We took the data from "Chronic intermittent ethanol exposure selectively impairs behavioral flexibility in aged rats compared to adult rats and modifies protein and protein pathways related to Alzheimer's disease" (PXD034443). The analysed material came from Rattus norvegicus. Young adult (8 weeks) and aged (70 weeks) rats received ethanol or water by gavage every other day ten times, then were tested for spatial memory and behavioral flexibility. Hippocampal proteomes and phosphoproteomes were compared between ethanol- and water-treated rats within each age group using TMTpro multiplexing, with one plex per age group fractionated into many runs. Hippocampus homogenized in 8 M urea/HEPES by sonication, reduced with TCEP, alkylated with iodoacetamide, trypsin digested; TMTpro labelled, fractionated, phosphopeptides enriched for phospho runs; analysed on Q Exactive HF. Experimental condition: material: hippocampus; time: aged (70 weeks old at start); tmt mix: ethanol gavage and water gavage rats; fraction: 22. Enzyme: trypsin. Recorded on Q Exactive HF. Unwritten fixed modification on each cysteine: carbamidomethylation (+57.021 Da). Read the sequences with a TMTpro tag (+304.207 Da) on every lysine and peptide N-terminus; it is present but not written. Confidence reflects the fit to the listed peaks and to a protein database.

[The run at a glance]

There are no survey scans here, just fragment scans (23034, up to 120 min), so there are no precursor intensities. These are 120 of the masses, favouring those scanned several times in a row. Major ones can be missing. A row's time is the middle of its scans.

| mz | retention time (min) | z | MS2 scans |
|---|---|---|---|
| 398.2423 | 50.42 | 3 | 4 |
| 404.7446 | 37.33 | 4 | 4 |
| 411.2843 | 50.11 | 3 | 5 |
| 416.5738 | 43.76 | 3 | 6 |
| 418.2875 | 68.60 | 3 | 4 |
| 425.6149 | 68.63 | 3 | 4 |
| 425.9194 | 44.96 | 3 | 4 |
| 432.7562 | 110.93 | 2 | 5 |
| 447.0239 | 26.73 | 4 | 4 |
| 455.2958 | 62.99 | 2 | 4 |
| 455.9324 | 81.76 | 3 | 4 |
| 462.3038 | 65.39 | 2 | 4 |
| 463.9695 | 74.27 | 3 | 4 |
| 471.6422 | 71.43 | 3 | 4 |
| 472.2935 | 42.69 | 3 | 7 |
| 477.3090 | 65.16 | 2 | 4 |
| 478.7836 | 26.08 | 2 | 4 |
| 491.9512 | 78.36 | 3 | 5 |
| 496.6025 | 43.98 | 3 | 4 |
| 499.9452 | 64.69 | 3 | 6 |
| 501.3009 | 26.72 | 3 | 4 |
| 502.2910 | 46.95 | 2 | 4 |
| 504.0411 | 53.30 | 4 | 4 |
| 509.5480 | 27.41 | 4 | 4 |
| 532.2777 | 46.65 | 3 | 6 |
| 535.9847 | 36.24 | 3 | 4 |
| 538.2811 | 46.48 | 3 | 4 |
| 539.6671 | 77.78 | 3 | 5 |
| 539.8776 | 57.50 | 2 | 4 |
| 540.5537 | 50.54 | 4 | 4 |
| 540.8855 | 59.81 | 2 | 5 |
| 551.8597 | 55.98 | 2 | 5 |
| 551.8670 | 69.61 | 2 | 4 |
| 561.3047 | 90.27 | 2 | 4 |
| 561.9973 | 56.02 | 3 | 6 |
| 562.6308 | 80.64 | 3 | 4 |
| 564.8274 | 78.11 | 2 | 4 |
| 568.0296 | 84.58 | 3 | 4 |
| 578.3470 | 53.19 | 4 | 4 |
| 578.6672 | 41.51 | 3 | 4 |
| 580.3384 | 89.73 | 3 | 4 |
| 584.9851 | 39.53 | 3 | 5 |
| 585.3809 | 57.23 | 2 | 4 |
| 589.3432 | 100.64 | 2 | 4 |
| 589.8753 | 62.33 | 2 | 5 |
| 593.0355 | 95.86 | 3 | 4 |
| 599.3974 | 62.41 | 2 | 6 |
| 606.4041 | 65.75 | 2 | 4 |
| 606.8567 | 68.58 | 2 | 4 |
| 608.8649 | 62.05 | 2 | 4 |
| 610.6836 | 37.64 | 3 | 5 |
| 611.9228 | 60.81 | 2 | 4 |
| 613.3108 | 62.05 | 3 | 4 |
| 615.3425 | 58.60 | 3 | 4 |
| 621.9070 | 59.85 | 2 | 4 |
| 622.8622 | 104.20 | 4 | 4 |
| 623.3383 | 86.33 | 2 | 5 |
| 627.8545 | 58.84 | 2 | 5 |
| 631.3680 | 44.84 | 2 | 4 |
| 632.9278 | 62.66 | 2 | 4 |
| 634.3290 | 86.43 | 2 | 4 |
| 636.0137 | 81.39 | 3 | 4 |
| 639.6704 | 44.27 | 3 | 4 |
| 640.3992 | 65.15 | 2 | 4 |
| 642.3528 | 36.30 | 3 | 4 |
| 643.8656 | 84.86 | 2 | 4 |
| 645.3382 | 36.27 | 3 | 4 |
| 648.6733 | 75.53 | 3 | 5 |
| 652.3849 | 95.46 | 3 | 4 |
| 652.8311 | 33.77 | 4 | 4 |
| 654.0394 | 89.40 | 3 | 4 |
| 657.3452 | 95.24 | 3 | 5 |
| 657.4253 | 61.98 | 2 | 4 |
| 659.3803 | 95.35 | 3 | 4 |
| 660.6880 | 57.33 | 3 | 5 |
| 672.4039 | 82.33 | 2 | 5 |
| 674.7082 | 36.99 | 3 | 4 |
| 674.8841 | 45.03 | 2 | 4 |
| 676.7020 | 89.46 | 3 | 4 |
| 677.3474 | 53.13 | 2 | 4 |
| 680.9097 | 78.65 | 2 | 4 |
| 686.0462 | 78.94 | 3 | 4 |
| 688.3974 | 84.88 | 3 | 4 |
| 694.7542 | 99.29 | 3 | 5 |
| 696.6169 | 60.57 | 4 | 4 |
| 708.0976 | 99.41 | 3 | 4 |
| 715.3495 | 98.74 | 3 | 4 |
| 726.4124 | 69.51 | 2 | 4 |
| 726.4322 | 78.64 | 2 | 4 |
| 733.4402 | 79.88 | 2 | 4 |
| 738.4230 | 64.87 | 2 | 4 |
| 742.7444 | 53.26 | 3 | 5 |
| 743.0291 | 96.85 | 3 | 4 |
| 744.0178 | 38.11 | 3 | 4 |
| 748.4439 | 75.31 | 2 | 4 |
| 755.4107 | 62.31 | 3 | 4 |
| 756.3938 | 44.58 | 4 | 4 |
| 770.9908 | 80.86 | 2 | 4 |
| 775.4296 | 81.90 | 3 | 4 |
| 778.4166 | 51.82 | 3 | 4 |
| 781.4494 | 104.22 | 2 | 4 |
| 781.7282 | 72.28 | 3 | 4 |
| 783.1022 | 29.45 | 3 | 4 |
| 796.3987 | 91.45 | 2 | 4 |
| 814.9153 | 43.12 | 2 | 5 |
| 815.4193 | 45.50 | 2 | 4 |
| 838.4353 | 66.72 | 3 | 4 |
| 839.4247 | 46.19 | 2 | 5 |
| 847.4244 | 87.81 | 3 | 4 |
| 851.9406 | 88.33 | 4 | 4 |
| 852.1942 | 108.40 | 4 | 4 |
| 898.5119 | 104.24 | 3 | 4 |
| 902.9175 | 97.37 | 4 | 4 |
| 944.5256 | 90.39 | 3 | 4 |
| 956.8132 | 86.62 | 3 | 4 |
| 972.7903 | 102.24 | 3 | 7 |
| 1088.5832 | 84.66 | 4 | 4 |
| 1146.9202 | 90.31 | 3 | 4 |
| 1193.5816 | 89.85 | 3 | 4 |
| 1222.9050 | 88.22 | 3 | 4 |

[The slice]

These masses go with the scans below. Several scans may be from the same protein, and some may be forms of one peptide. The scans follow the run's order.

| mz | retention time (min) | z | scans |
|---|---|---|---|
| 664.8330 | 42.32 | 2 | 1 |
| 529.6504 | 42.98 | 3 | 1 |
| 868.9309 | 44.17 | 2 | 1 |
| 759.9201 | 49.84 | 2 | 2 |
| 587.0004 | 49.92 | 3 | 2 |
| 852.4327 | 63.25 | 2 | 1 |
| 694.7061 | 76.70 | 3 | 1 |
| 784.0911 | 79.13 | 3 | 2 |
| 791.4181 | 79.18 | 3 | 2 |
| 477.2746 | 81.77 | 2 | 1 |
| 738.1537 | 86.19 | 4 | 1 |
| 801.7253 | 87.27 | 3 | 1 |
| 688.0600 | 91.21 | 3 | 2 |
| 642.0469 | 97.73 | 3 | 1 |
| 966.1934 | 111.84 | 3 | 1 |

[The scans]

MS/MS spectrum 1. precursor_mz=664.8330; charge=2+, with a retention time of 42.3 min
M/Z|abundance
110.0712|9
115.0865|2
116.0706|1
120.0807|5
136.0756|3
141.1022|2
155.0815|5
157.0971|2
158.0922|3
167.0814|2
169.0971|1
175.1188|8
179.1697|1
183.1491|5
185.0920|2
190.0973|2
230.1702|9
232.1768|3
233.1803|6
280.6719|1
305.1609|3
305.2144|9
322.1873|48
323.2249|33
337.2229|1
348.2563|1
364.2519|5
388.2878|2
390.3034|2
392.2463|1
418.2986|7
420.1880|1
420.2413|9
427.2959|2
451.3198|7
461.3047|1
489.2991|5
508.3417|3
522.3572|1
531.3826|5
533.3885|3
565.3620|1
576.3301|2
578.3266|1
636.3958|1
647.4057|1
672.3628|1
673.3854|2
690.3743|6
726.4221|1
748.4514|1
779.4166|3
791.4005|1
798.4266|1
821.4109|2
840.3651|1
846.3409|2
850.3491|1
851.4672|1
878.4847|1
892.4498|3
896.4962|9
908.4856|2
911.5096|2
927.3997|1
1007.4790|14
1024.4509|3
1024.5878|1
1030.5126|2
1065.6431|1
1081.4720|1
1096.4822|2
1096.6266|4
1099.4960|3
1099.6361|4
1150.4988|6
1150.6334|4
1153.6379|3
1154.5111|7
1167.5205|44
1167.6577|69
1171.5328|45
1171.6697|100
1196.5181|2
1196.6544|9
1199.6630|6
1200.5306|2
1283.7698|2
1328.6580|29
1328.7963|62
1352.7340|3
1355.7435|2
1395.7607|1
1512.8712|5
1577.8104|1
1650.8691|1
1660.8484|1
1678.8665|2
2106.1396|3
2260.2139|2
Fragment matches: 175.12 y1 +R; 322.19 y2 +F; 840.37 y7; 927.40 y8 +S; 489.30 b2 +PS; 576.33 b3 +S; 690.37 b4 +N; 821.41 b5 +M; 892.45 b6 +A; 1007.48 b7 +D; 158.09 y1-NH3; 305.16 y2-NH3; 420.19 y3-NH3; 672.36 b4-H2O; 461.30 a2; 1328.66 parent; 120.08 Imm-F; 305.21 whole tag
Candidate: PSSNMADFR
Confidence: 90%
Protein: NAD-dependent protein deacylase sirtuin-5, mitochondrial (Sirt5, Q68FX9)

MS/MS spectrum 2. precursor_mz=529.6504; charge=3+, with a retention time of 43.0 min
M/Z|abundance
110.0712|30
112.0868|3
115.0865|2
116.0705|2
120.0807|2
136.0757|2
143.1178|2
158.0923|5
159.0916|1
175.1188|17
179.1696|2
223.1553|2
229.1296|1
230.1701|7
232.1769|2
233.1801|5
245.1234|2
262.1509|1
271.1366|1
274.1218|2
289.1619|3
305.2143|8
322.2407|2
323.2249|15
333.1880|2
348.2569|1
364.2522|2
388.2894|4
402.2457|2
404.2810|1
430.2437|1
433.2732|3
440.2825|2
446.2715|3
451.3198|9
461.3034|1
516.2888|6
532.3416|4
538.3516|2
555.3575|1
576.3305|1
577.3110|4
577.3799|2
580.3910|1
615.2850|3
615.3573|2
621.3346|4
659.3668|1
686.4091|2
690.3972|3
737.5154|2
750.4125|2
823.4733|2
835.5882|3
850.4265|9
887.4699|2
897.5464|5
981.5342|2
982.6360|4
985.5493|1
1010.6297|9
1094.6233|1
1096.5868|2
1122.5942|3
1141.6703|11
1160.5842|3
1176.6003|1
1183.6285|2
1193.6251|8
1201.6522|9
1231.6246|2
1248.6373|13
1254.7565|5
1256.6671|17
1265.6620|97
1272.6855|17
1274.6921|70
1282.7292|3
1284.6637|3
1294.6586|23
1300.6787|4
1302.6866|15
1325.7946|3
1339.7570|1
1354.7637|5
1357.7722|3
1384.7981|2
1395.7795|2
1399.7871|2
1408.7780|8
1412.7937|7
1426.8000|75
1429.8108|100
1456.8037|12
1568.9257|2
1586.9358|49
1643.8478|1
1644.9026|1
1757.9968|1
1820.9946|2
Fragment matches: 175.12 y1 +R; 262.15 y2 +S; 333.19 y3 +A; 446.27 y4 +L; 577.31 y5 +M; 289.16 y5²⁺; 690.40 y6 +I; 850.43 y7 +C; 737.52 b1 +K; 897.55 b2 +C; 1010.63 b3 +I; 1141.67 b4 +M; 1254.76 b5 +L; 1325.79 b6 +A; 158.09 y1-NH3; 245.12 y2-NH3; 982.64 a3; 1586.94 parent; 112.09 Imm-R-NH3; 305.21 whole tag
Candidate: KCIMLASR
Confidence: 90%
Protein: WD repeat-containing protein 7 (Wdr7, Q9ERH3)

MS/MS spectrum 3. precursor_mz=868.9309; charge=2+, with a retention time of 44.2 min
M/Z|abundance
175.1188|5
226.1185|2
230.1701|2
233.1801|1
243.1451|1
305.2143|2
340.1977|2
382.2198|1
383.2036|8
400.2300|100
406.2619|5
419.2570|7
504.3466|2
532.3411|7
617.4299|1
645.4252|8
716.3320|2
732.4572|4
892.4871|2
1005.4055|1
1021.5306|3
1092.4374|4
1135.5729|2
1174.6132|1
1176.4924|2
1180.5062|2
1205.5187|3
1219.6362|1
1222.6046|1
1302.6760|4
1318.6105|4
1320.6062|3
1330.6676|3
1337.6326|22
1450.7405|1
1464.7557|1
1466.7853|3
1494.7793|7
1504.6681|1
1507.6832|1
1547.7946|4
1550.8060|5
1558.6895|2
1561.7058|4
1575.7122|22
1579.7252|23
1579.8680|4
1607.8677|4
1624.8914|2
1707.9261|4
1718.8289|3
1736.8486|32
Fragment matches: 175.12 y1 +R; 400.23 y4 +PGA; 716.33 y7 +NSD; 1005.41 y9 +CE; 1092.44 y10 +S; 1205.52 y11 +L; 1318.61 y12 +L; 419.26 b1 +N; 532.34 b2 +L; 645.43 b3 +L; 732.46 b4 +S; 892.49 b5 +C; 1021.53 b6 +E; 1135.57 b7 +N; 1222.60 b8 +S; 1337.63 b9 +D; 382.22 y4-H2O; 383.20 y4-NH3; 1320.61 b9-NH3; 504.35 a2; 617.43 a3; 1736.85 parent; 226.12 internal PGA; 305.21 whole tag
Candidate: NLLSCENSDPGAR
Confidence: 99%
Protein: Glutamate decarboxylase 1 (Gad1, P18088)

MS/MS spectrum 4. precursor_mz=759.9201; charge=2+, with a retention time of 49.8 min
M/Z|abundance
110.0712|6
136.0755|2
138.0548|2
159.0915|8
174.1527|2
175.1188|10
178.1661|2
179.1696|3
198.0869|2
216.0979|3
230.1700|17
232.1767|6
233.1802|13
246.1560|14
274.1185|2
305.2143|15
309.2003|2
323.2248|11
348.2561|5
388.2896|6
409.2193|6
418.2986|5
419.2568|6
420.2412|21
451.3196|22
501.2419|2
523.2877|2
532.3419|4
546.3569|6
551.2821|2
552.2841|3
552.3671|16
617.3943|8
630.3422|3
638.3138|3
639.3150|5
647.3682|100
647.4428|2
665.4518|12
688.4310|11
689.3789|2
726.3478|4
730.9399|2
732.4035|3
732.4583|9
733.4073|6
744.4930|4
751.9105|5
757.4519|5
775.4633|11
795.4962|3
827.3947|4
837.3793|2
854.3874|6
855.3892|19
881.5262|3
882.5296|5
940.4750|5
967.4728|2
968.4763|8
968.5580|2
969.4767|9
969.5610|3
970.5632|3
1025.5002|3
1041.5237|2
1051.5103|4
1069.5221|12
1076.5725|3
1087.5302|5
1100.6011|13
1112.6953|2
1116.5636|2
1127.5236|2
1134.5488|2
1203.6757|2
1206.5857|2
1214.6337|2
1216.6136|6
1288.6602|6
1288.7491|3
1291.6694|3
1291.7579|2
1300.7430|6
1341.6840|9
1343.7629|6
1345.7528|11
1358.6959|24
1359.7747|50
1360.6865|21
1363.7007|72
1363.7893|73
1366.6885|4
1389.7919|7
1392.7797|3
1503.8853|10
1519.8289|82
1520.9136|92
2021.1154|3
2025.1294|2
Fragment matches: 451.32 y1 +K; 552.37 y2 +T; 665.45 y3 +L; 881.53 y5 +SE; 968.56 y6 +S; 420.24 b1 +D; 551.28 b2 +M; 638.31 b3 +S; 854.39 b5 +SE; 967.47 b6 +L; 647.44 y3-H2O; 523.29 a2; 305.21 whole tag
Candidate: DMSSELTK
Confidence: 90%
Protein: Engulfment and cell motility 2 (Elmo2, A0A8I6G6K9)

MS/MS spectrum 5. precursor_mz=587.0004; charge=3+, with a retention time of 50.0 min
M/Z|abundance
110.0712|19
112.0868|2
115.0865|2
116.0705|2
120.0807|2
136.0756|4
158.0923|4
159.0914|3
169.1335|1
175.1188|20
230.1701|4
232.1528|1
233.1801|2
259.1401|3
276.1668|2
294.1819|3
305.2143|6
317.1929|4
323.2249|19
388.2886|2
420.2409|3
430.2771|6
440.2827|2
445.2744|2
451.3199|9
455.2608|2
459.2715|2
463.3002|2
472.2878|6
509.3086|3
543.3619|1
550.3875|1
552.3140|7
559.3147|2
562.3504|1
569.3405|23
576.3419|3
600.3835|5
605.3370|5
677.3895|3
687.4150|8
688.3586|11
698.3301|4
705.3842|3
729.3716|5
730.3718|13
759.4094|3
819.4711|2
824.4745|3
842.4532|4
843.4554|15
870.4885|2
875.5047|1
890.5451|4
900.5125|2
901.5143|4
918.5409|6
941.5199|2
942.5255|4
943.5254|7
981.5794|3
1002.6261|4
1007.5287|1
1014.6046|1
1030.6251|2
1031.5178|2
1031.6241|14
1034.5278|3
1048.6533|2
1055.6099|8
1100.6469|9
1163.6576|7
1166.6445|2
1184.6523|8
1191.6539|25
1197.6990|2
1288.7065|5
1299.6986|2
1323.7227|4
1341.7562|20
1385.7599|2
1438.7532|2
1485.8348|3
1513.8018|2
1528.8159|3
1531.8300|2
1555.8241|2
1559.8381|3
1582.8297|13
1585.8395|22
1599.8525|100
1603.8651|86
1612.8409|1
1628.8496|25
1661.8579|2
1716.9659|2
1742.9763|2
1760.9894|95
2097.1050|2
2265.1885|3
Fragment matches: 175.12 y1 +R; 276.17 y2 +T; 472.29 y4 +PV; 569.34 y5 +P; 729.37 y6 +C; 842.45 y7 +I; 941.52 y8 +V; 420.24 b1 +D; 576.34 b2 +R; 705.38 b3 +E; 459.27 b5²⁺ +LV; 1030.63 b6 +I; 158.09 y1-NH3; 259.14 y2-NH3; 455.26 y4-NH3; 552.31 y5-NH3; 559.31 b2-NH3; 688.36 b3-NH3; 900.51 b5-NH3; 677.39 a3; 1002.63 a6; 112.09 Imm-R-NH3; 305.21 whole tag
Candidate: DRELVICPPVTR
Confidence: 90%
Protein: WD repeat-containing protein 7 (Wdr7, Q9ERH3)

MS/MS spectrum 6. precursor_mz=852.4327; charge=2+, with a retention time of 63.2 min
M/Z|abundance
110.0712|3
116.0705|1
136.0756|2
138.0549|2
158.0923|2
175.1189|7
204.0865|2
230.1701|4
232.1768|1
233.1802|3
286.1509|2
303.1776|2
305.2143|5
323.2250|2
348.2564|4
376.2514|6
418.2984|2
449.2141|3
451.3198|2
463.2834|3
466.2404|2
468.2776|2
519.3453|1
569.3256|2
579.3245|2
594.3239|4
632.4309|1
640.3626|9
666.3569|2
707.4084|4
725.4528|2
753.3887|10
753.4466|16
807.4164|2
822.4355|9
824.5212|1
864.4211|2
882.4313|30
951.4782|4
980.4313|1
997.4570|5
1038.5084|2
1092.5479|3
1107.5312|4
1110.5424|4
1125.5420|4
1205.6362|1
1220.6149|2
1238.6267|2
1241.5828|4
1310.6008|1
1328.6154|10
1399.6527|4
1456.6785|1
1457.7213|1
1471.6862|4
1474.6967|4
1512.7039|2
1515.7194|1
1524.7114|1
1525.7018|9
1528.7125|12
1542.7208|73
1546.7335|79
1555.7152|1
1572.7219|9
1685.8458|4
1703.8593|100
Fragment matches: 175.12 y1 +R; 303.18 y3 +GA; 466.24 y4 +Y; 579.32 y5 +L; 666.36 y6 +S; 753.39 y7 +S; 882.43 y8 +E; 997.46 y9 +D; 1110.54 y10 +L; 1241.58 y11 +M; 1328.62 y12 +S; 376.25 b1 +A; 463.28 b2 +S; 594.32 b3 +M; 707.41 b4 +L; 822.44 b5 +D; 951.48 b6 +E; 1038.51 b7 +S; 1125.54 b8 +S; 1238.63 b9 +L; 158.09 y1-NH3; 286.15 y3-NH3; 449.21 y4-NH3; 864.42 y8-H2O; 980.43 y9-NH3; 1310.60 y12-H2O; 1107.53 b8-H2O; 1220.61 b9-H2O; 348.26 a1; 1703.86 parent; 136.08 Imm-Y; 305.21 whole tag
Candidate: ASMLDESSLYGAR
Confidence: 99%
Protein: LRR binding FLII interacting protein 1 (Lrrfip1, A0A8I6A6Y5)

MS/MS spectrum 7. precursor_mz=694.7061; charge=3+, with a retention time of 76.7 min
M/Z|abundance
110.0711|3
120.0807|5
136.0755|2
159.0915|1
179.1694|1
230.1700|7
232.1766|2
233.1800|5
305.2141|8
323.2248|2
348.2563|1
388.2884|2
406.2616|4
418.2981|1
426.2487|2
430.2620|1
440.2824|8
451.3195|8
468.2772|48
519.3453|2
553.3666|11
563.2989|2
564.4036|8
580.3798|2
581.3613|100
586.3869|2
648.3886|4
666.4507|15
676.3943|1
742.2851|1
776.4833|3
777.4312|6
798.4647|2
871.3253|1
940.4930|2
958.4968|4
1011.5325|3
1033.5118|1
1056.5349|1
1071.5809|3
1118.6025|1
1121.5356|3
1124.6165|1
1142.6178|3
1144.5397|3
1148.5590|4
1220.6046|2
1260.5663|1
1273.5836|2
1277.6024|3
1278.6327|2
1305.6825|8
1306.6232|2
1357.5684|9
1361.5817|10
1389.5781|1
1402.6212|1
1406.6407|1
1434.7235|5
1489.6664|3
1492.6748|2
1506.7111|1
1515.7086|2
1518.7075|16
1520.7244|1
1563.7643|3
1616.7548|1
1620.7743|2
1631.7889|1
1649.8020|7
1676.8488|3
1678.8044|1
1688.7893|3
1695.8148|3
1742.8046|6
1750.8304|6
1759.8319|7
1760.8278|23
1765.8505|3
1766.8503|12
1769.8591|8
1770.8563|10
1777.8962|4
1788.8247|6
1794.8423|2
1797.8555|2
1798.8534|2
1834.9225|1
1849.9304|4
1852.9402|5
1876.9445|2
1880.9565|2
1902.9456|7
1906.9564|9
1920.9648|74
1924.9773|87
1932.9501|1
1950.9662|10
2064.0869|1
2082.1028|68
Fragment matches: 451.32 y1 +K; 564.40 y2 +L; 798.46 y4 +PD(+21.98); 958.50 y5 +C; 1071.58 y6 +I; 1142.62 y7 +A; 1305.68 y8 +Y; 1434.72 y9 +E; 1563.76 y10 +E; 1676.85 y11 +I; 406.26 b1 +T; 519.35 b2 +I; 648.39 b3 +E; 777.43 b4 +E; 940.49 b5 +Y; 1011.53 b6 +A; 1124.62 b7 +I; 1518.71 b10 +CPD(+21.98); 1631.79 b11 +L; 563.30 y7-NH3²⁺; 2082.10 parent; 136.08 Imm-Y; 305.21 whole tag
Candidate: TIEEYAICPDLK, carrying a sodium ion in place of a proton (+21.982 Da) at an undetermined site
Confidence: 40%
Protein: Phosphoglucomutase-1 (Pgm1, P38652), if the peptide is right

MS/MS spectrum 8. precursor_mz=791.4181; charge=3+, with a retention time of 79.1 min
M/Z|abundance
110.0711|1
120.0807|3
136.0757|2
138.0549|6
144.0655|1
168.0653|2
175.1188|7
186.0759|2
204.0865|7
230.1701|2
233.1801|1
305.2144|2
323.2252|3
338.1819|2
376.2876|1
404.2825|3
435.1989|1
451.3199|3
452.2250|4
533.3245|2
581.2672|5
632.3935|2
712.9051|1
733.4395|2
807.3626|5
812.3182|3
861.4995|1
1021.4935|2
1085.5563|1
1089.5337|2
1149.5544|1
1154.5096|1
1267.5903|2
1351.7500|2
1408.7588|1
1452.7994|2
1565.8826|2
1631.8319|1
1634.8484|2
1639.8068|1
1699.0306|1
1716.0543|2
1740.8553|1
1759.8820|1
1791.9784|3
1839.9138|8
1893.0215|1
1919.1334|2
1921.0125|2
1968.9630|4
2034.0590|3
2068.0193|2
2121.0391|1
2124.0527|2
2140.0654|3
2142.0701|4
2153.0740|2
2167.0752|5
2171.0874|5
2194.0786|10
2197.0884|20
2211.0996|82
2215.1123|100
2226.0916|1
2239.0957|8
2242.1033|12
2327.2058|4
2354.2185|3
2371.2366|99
Fragment matches: none made
Candidate: none found

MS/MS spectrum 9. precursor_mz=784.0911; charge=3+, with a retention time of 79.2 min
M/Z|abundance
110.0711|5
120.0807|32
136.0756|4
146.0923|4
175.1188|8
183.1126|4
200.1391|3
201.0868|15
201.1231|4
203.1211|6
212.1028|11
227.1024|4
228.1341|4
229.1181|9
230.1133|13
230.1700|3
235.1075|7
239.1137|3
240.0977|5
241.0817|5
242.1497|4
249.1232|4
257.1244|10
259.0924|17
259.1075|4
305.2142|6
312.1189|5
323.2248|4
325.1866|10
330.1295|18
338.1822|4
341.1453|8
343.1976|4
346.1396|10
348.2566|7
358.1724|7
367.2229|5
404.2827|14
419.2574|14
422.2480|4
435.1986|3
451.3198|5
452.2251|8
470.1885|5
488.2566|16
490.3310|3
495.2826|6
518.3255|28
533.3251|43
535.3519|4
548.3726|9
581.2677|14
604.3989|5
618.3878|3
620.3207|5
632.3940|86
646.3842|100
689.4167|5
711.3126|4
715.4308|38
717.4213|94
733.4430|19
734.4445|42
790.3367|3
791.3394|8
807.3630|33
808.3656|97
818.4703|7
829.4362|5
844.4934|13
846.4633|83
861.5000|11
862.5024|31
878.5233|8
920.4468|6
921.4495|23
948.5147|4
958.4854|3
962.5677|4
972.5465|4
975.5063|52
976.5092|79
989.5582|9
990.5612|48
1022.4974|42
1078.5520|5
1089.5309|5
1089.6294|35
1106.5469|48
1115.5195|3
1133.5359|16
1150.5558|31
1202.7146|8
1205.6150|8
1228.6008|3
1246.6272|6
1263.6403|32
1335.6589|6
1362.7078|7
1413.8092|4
Fragment matches: 175.12 y1 +R; 338.18 y2 +Y; 452.23 y3 +N; 581.27 y4 +E; 807.36 y6 +PE; 920.45 y7 +L; 404.28 b1 +V; 533.33 b2 +E; 632.39 b3 +V; 733.44 b4 +T; 861.50 b5 +Q; 989.56 b6 +Q; 435.20 y3-NH3; 790.34 y6-NH3; 715.43 b4-H2O; 604.40 a3; 136.08 Imm-Y; 305.21 whole tag
Candidate: VEVTQQVLQTLPEENYR
Confidence: 99%
Protein: Rho GTPase activating protein 1 (Arhgap1, A0A0G2JYR5)

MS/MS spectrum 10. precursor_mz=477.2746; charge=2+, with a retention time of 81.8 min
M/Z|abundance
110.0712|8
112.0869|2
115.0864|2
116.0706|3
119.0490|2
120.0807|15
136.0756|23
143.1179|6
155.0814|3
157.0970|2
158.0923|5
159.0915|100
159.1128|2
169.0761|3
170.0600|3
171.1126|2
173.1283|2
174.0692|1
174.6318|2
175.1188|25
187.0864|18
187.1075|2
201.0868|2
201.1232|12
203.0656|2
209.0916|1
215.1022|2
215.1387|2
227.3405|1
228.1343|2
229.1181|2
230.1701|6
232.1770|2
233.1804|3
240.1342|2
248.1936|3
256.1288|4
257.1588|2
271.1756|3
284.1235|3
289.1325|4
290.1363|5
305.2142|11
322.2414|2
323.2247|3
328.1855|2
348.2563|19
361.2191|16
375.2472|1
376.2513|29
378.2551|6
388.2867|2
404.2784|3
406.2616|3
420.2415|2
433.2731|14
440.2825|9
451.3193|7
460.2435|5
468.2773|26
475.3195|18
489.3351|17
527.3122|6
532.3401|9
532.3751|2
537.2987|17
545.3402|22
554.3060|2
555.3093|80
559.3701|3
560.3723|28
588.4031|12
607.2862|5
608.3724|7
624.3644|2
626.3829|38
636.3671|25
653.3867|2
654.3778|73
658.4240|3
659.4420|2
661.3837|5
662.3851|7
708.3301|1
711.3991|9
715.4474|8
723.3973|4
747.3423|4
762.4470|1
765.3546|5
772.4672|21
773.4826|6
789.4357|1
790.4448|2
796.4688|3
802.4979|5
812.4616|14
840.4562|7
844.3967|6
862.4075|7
Fragment matches: none made
Candidate: unassigned

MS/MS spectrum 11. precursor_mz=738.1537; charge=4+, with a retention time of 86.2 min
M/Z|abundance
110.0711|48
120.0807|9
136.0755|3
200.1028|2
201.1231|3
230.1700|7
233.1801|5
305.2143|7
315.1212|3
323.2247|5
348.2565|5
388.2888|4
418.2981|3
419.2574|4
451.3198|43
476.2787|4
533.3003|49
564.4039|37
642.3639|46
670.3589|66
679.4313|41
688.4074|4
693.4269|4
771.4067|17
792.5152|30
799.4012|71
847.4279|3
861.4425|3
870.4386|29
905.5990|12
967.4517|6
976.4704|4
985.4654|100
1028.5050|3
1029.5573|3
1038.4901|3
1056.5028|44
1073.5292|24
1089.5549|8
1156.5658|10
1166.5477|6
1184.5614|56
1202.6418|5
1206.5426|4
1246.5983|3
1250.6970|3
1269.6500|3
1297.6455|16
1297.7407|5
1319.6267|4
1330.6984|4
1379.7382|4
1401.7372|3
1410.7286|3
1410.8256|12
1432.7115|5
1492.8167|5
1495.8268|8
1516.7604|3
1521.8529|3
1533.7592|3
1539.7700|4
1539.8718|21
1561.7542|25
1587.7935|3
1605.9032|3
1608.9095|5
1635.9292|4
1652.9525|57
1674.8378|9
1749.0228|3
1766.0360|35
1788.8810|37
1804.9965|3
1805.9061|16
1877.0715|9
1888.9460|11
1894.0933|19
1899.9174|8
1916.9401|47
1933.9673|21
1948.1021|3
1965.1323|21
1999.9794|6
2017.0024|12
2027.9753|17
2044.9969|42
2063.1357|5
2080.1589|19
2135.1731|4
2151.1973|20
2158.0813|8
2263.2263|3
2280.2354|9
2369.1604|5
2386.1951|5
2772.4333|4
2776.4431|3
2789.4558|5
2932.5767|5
Fragment matches: 451.32 y1 +K; 564.40 y2 +L; 679.43 y3 +D; 792.52 y4 +L; 905.60 y5 +L; 1539.87 y10; 1652.95 y11 +L; 1766.04 y12 +I; 1894.09 y13 +Q; 1965.13 y14 +A; 2080.16 y15 +D; 2151.20 y16 +A; 2280.24 y17 +E; 419.26 b1 +N; 476.28 b2 +G; 533.30 b3 +G; 670.36 b4 +H; 799.40 b5 +E; 870.44 b6 +A; 985.47 b7 +D; 1056.50 b8 +A; 1184.56 b9 +Q; 1297.65 b10 +I; 1410.73 b11 +L; 1561.75 b12 +E(+21.98); 1674.84 b13 +L; 1788.88 b14 +N; 1916.94 b15 +Q; 2045.00 b16 +Q; 2158.08 b17 +L; 2386.20 b19 +LD; 1521.85 y10-H2O; 1635.93 y11-NH3; 1749.02 y12-NH3; 1877.07 y13-NH3; 1948.10 y14-NH3; 2063.14 y15-NH3; 2263.23 y17-NH3; 967.45 b7-H2O; 1038.49 b8-H2O; 1166.55 b9-H2O; 1899.92 b15-NH3; 2027.98 b16-NH3; 2369.16 b19-NH3; 642.36 a4; 771.41 a5; 1028.51 a8; 1156.57 a9; 1269.65 a10; 1533.76 a12; 1888.95 a15; 2017.00 a16; 200.10 internal AQ; 110.07 Imm-H; 305.21 whole tag
Candidate: NGGHEADAQILELNQQLLDLK plus a sodium ion in place of a proton (+21.982 Da), site not determined
Confidence: 90%
Protein: Microtubule-associated protein RP/EB family member 3 (Mapre3, Q5XIT1)

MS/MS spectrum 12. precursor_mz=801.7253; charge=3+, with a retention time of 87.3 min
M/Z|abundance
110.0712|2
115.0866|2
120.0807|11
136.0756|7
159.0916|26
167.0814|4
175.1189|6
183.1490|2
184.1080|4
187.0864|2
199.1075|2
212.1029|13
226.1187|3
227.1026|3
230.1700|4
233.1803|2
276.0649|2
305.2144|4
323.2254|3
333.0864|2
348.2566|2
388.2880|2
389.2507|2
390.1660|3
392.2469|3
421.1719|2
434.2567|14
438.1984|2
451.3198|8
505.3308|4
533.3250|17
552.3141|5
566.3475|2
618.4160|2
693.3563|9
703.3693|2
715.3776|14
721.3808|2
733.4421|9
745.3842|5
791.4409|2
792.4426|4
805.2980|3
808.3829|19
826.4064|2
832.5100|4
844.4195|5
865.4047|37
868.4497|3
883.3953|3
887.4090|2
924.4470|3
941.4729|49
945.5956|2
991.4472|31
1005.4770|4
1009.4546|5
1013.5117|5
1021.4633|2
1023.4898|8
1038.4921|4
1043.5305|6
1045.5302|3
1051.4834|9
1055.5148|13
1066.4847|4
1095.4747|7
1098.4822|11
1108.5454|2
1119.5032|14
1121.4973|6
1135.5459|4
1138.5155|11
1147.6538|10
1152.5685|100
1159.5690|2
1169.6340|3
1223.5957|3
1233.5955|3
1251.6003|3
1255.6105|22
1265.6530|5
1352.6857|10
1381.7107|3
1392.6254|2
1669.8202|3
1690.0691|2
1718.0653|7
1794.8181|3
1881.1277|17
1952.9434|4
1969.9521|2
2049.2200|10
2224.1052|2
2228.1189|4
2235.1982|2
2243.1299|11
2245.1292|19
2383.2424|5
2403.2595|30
Fragment matches: 175.12 y1 +R; 389.25 y3 +TL; 552.31 y4 +Y; 715.38 y5 +Y; 844.42 y6 +E; 941.47 y7 +P; 1055.51 y8 +N; 1152.57 y9 +P; 1265.65 y10 +L; 1352.69 y11 +S; 434.26 b1 +E; 533.33 b2 +V; 693.36 b3 +C; 808.38 b4 +D; 865.40 b5 +G; 1051.48 b6 +W; 1138.52 b7 +S; 1251.60 b8 +L; 826.41 y6-H2O; 924.45 y7-NH3; 1038.49 y8-NH3; 1135.55 y9-NH3; 1233.60 b8-H2O; 505.33 a2; 1023.49 a6; 184.11 internal PN-CO; 199.11 internal PE-CO; 212.10 internal PN; 227.10 internal PE; 276.06 internal CD; 333.09 internal CDG; 390.17 internal PEY; 438.20 internal PNPE; 136.08 Imm-Y; 159.09 Imm-W; 305.21 whole tag
Candidate: EVCDGWSLPNPEYYTLR
Confidence: 99%
Protein: Engulfment and cell motility 2 (Elmo2, A0A8I6G6K9)

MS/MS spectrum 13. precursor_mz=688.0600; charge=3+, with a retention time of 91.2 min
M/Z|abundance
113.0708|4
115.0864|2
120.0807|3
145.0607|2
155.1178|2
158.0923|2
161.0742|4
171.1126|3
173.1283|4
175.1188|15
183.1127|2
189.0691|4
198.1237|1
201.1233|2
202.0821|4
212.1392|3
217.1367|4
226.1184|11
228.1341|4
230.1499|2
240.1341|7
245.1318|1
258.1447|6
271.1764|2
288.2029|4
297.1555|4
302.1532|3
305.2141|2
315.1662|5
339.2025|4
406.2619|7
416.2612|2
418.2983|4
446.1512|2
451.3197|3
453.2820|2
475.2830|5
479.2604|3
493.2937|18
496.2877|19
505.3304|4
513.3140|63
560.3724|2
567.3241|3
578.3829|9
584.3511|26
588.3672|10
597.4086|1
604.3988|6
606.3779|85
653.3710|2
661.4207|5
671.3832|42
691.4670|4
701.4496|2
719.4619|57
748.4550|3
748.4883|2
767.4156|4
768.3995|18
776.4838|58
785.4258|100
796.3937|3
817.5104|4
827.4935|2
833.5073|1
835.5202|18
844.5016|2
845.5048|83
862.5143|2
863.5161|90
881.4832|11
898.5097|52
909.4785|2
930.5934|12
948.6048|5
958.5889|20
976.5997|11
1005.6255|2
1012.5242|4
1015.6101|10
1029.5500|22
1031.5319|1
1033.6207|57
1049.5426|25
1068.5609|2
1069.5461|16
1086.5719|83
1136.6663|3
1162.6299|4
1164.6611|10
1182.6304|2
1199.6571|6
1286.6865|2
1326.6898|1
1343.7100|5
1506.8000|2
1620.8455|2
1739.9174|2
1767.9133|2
Fragment matches: 175.12 y1 +R; 288.20 y2 +L; 416.26 y3 +Q; 513.31 y4 +P; 584.35 y5 +A; 671.38 y6 +S; 785.43 y7 +N; 898.51 y8 +L; 1029.55 y9 +M; 1086.57 y10 +G; 1199.66 y11 +I; 1286.69 y12 +S; 1343.71 y13 +G; 406.26 b1 +T; 493.29 b2 +S; 606.38 b3 +L; 719.46 b4 +L; 776.48 b5 +G; 863.52 b6 +S; 976.60 b7 +I; 1033.62 b8 +G; 1164.66 b9 +M; 158.09 y1-NH3; 271.18 y2-NH3; 496.29 y4-NH3; 567.32 y5-NH3; 653.37 y6-H2O; 767.42 y7-H2O; 768.40 y7-NH3; 881.48 y8-NH3; 1012.52 y9-NH3; 1068.56 y10-H2O; 1069.55 y10-NH3; 1182.63 y11-NH3; 1326.69 y13-NH3; 475.28 b2-H2O; 588.37 b3-H2O; 701.45 b4-H2O; 845.50 b6-H2O; 958.59 b7-H2O; 1015.61 b8-H2O; 578.38 a3; 691.47 a4; 748.49 a5; 835.52 a6; 948.60 a7; 1005.63 a8; 1136.67 a9; 145.06 internal GS; 161.07 internal GM-CO; 171.11 internal LG; 173.13 internal SL-CO; 183.11 internal SL-H2O; 189.07 internal GM; 198.12 internal PQ-CO; 201.12 internal SL; 202.08 internal NS; 217.14 internal ML-CO; 226.12 internal PQ; 228.13 internal LN; 240.13 internal LGS-H2O; 245.13 internal ML; 258.14 internal LGS; 297.16 internal APQ; 302.15 internal IGM; 315.17 internal LNS; 339.20 internal PQL; 305.21 whole tag
Candidate: TSLLGSIGMLNSAPQLR
Confidence: 99%
Protein: WD repeat-containing protein 7 (Wdr7, Q9ERH3)

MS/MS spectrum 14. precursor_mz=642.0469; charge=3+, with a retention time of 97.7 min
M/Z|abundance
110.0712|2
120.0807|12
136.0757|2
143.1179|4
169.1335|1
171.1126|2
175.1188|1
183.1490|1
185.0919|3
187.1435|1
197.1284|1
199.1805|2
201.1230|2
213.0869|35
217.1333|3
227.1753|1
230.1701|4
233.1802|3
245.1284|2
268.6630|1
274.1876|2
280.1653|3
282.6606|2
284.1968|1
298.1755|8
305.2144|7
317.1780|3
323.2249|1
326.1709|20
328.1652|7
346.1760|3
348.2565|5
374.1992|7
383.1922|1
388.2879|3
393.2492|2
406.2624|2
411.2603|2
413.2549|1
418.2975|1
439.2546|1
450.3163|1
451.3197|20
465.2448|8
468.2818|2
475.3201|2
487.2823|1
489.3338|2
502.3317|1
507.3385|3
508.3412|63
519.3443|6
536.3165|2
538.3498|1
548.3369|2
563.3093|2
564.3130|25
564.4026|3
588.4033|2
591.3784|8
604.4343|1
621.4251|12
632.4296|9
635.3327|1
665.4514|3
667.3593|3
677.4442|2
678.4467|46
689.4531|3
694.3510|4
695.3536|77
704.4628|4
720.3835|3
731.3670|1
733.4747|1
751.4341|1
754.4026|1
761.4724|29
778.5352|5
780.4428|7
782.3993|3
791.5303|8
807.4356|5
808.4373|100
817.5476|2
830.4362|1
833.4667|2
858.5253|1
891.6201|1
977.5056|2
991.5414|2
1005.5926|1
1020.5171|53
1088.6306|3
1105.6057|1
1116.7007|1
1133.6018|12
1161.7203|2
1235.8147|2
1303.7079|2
Fragment matches: 451.32 y1 +K; 508.34 y2 +G; 621.43 y3 +L; 678.45 y4 +G; 791.53 y5 +L; 1116.70 y8 +PDL; 465.24 b1 +C; 564.31 b2 +V; 695.35 b3 +M; 808.44 b4 +L; 1020.52 b6 +PD; 1133.60 b7 +L; 1303.71 b9 +LG; 536.32 a2; 667.36 a3; 780.44 a4; 1105.61 a7; 143.12 internal LG-CO; 171.11 internal LG; 185.09 internal PD-CO; 199.18 internal LL-CO; 213.09 internal PD; 227.18 internal LL; 284.20 internal LLG; 326.17 internal LPD; 439.25 internal LPDL; 305.21 whole tag
Candidate: CVMLPDLLGLGK
Confidence: 99%
Protein: WD repeat-containing protein 7 (Wdr7, Q9ERH3)

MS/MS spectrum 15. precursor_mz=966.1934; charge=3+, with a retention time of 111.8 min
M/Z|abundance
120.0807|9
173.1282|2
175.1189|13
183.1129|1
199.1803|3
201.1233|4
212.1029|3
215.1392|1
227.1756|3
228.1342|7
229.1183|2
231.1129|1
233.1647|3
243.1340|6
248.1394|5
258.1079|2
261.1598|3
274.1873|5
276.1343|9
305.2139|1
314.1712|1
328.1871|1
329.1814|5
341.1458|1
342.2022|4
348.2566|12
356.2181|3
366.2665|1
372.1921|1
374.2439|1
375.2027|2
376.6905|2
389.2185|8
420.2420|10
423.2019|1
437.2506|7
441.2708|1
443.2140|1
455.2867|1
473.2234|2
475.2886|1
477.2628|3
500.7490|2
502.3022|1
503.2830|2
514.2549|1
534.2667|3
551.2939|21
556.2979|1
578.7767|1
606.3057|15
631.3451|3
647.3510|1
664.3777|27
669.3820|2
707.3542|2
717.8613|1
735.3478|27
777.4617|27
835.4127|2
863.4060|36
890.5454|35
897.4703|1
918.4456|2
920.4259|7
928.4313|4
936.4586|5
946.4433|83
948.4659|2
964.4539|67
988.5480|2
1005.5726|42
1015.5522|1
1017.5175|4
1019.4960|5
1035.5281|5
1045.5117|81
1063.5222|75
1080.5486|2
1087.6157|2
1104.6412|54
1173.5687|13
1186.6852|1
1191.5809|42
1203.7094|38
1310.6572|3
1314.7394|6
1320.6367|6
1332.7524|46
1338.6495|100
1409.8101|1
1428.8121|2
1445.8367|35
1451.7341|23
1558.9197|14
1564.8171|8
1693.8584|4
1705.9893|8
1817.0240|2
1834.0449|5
Fragment matches: 175.12 y1 +R; 274.19 y2 +V; 437.25 y3 +Y; 551.29 y4 +N; 664.38 y5 +L; 777.46 y6 +L; 890.55 y7 +I; 1005.57 y8 +D; 1104.64 y9 +V; 1203.71 y10 +V; 1332.75 y11 +E; 1445.84 y12 +L; 1558.92 y13 +L; 1705.99 y14 +F; 1834.04 y15 +Q; 420.24 b1 +N(+0.98); 477.26 b2 +G; 606.31 b3 +E; 735.35 b4 +E; 863.41 b5 +Q; 964.45 b6 +T; 1063.52 b7 +V; 1191.58 b8 +Q; 1338.65 b9 +F; 1451.73 b10 +L; 1564.82 b11 +L; 1693.86 b12 +E; 534.27 y4-NH3; 647.35 y5-NH3; 988.55 y8-NH3; 1087.62 y9-NH3; 1186.69 y10-NH3; 1314.74 y11-H2O; 1428.81 y12-NH3; 1817.02 y15-NH3; 946.44 b6-H2O; 1045.51 b7-H2O; 1173.57 b8-H2O; 1320.64 b9-H2O; 707.35 a4; 835.41 a5; 936.46 a6; 1035.53 a7; 1310.66 a9; 173.13 internal TV-CO; 183.11 internal TV-H2O; 199.18 internal LL-CO; 201.12 internal TV; 215.14 internal LE-CO; 227.18 internal LL; 228.13 internal VQ; 229.12 internal EV; 233.16 internal FL-CO; 243.13 internal LE; 248.14 internal QF-CO; 258.11 internal EQ; 261.16 internal FL; 276.13 internal QF; 314.17 internal VVD; 328.19 internal EVV; 329.18 internal QTV; 342.20 internal LEV; 356.22 internal LLE; 374.24 internal FLL; 375.20 internal VQF; 389.22 internal QFL; 441.27 internal LEVV; 443.21 internal EVVD; 455.29 internal LLEV; 502.30 internal QFLL; 503.28 internal FLLE; 120.08 Imm-F; 305.21 whole tag
Candidate: N(+0.98)GEEQTVQFLLEVVDILLNYVR
Confidence: 99%
Protein: Glutamate decarboxylase 1 (Gad1, P18088)

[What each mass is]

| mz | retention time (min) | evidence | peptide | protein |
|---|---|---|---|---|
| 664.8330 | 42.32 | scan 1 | PSSNMADFR | Sirt5 |
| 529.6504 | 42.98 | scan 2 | KCIMLASR | Wdr7 |
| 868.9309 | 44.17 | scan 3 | NLLSCENSDPGAR | Gad1 |
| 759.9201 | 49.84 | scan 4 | DMSSELTK | Elmo2 |
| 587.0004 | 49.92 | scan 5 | DRELVICPPVTR | Wdr7 |
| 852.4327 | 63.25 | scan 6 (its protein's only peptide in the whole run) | ASMLDESSLYGAR | Lrrfip1 (rests on one peptide) |
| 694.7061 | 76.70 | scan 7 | TIEEYAICPDLK + a sodium ion in place of a proton (+21.982 Da) (site open) (only a guess) | Pgm1, if the peptide is right |
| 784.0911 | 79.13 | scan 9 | VEVTQQVLQTLPEENYR | Arhgap1 |
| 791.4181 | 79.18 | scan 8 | unlabelled | - |
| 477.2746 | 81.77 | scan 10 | unlabelled | - |
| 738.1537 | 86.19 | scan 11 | NGGHEADAQILELNQQLLDLK plus a sodium ion in place of a proton (+21.982 Da), site not determined | Mapre3 |
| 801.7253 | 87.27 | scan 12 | EVCDGWSLPNPEYYTLR | Elmo2 |
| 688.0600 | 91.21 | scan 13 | TSLLGSIGMLNSAPQLR | Wdr7 |
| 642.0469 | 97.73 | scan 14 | CVMLPDLLGLGK | Wdr7 |
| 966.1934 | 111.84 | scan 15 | N(+0.98)GEEQTVQFLLEVVDILLNYVR | Gad1 |

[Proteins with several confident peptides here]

- Scans 2, 5, 13 and 14: 4 peptides of WD repeat-containing protein 7 (Wdr7, Q9ERH3). These scans cover residues 320-331, 551-558, 990-1001 and 1424-1440 of its 1488 residues.
- Scans 3 and 15: 2 peptides of Glutamate decarboxylase 1 (Gad1, P18088). These scans cover residues 74-86 and 107-128 of its 593 residues.
- Scans 4 and 12: 2 peptides of Engulfment and cell motility 2 (Elmo2, A0A8I6G6K9). These scans cover residues 50-66 and 683-690 of its 734 residues.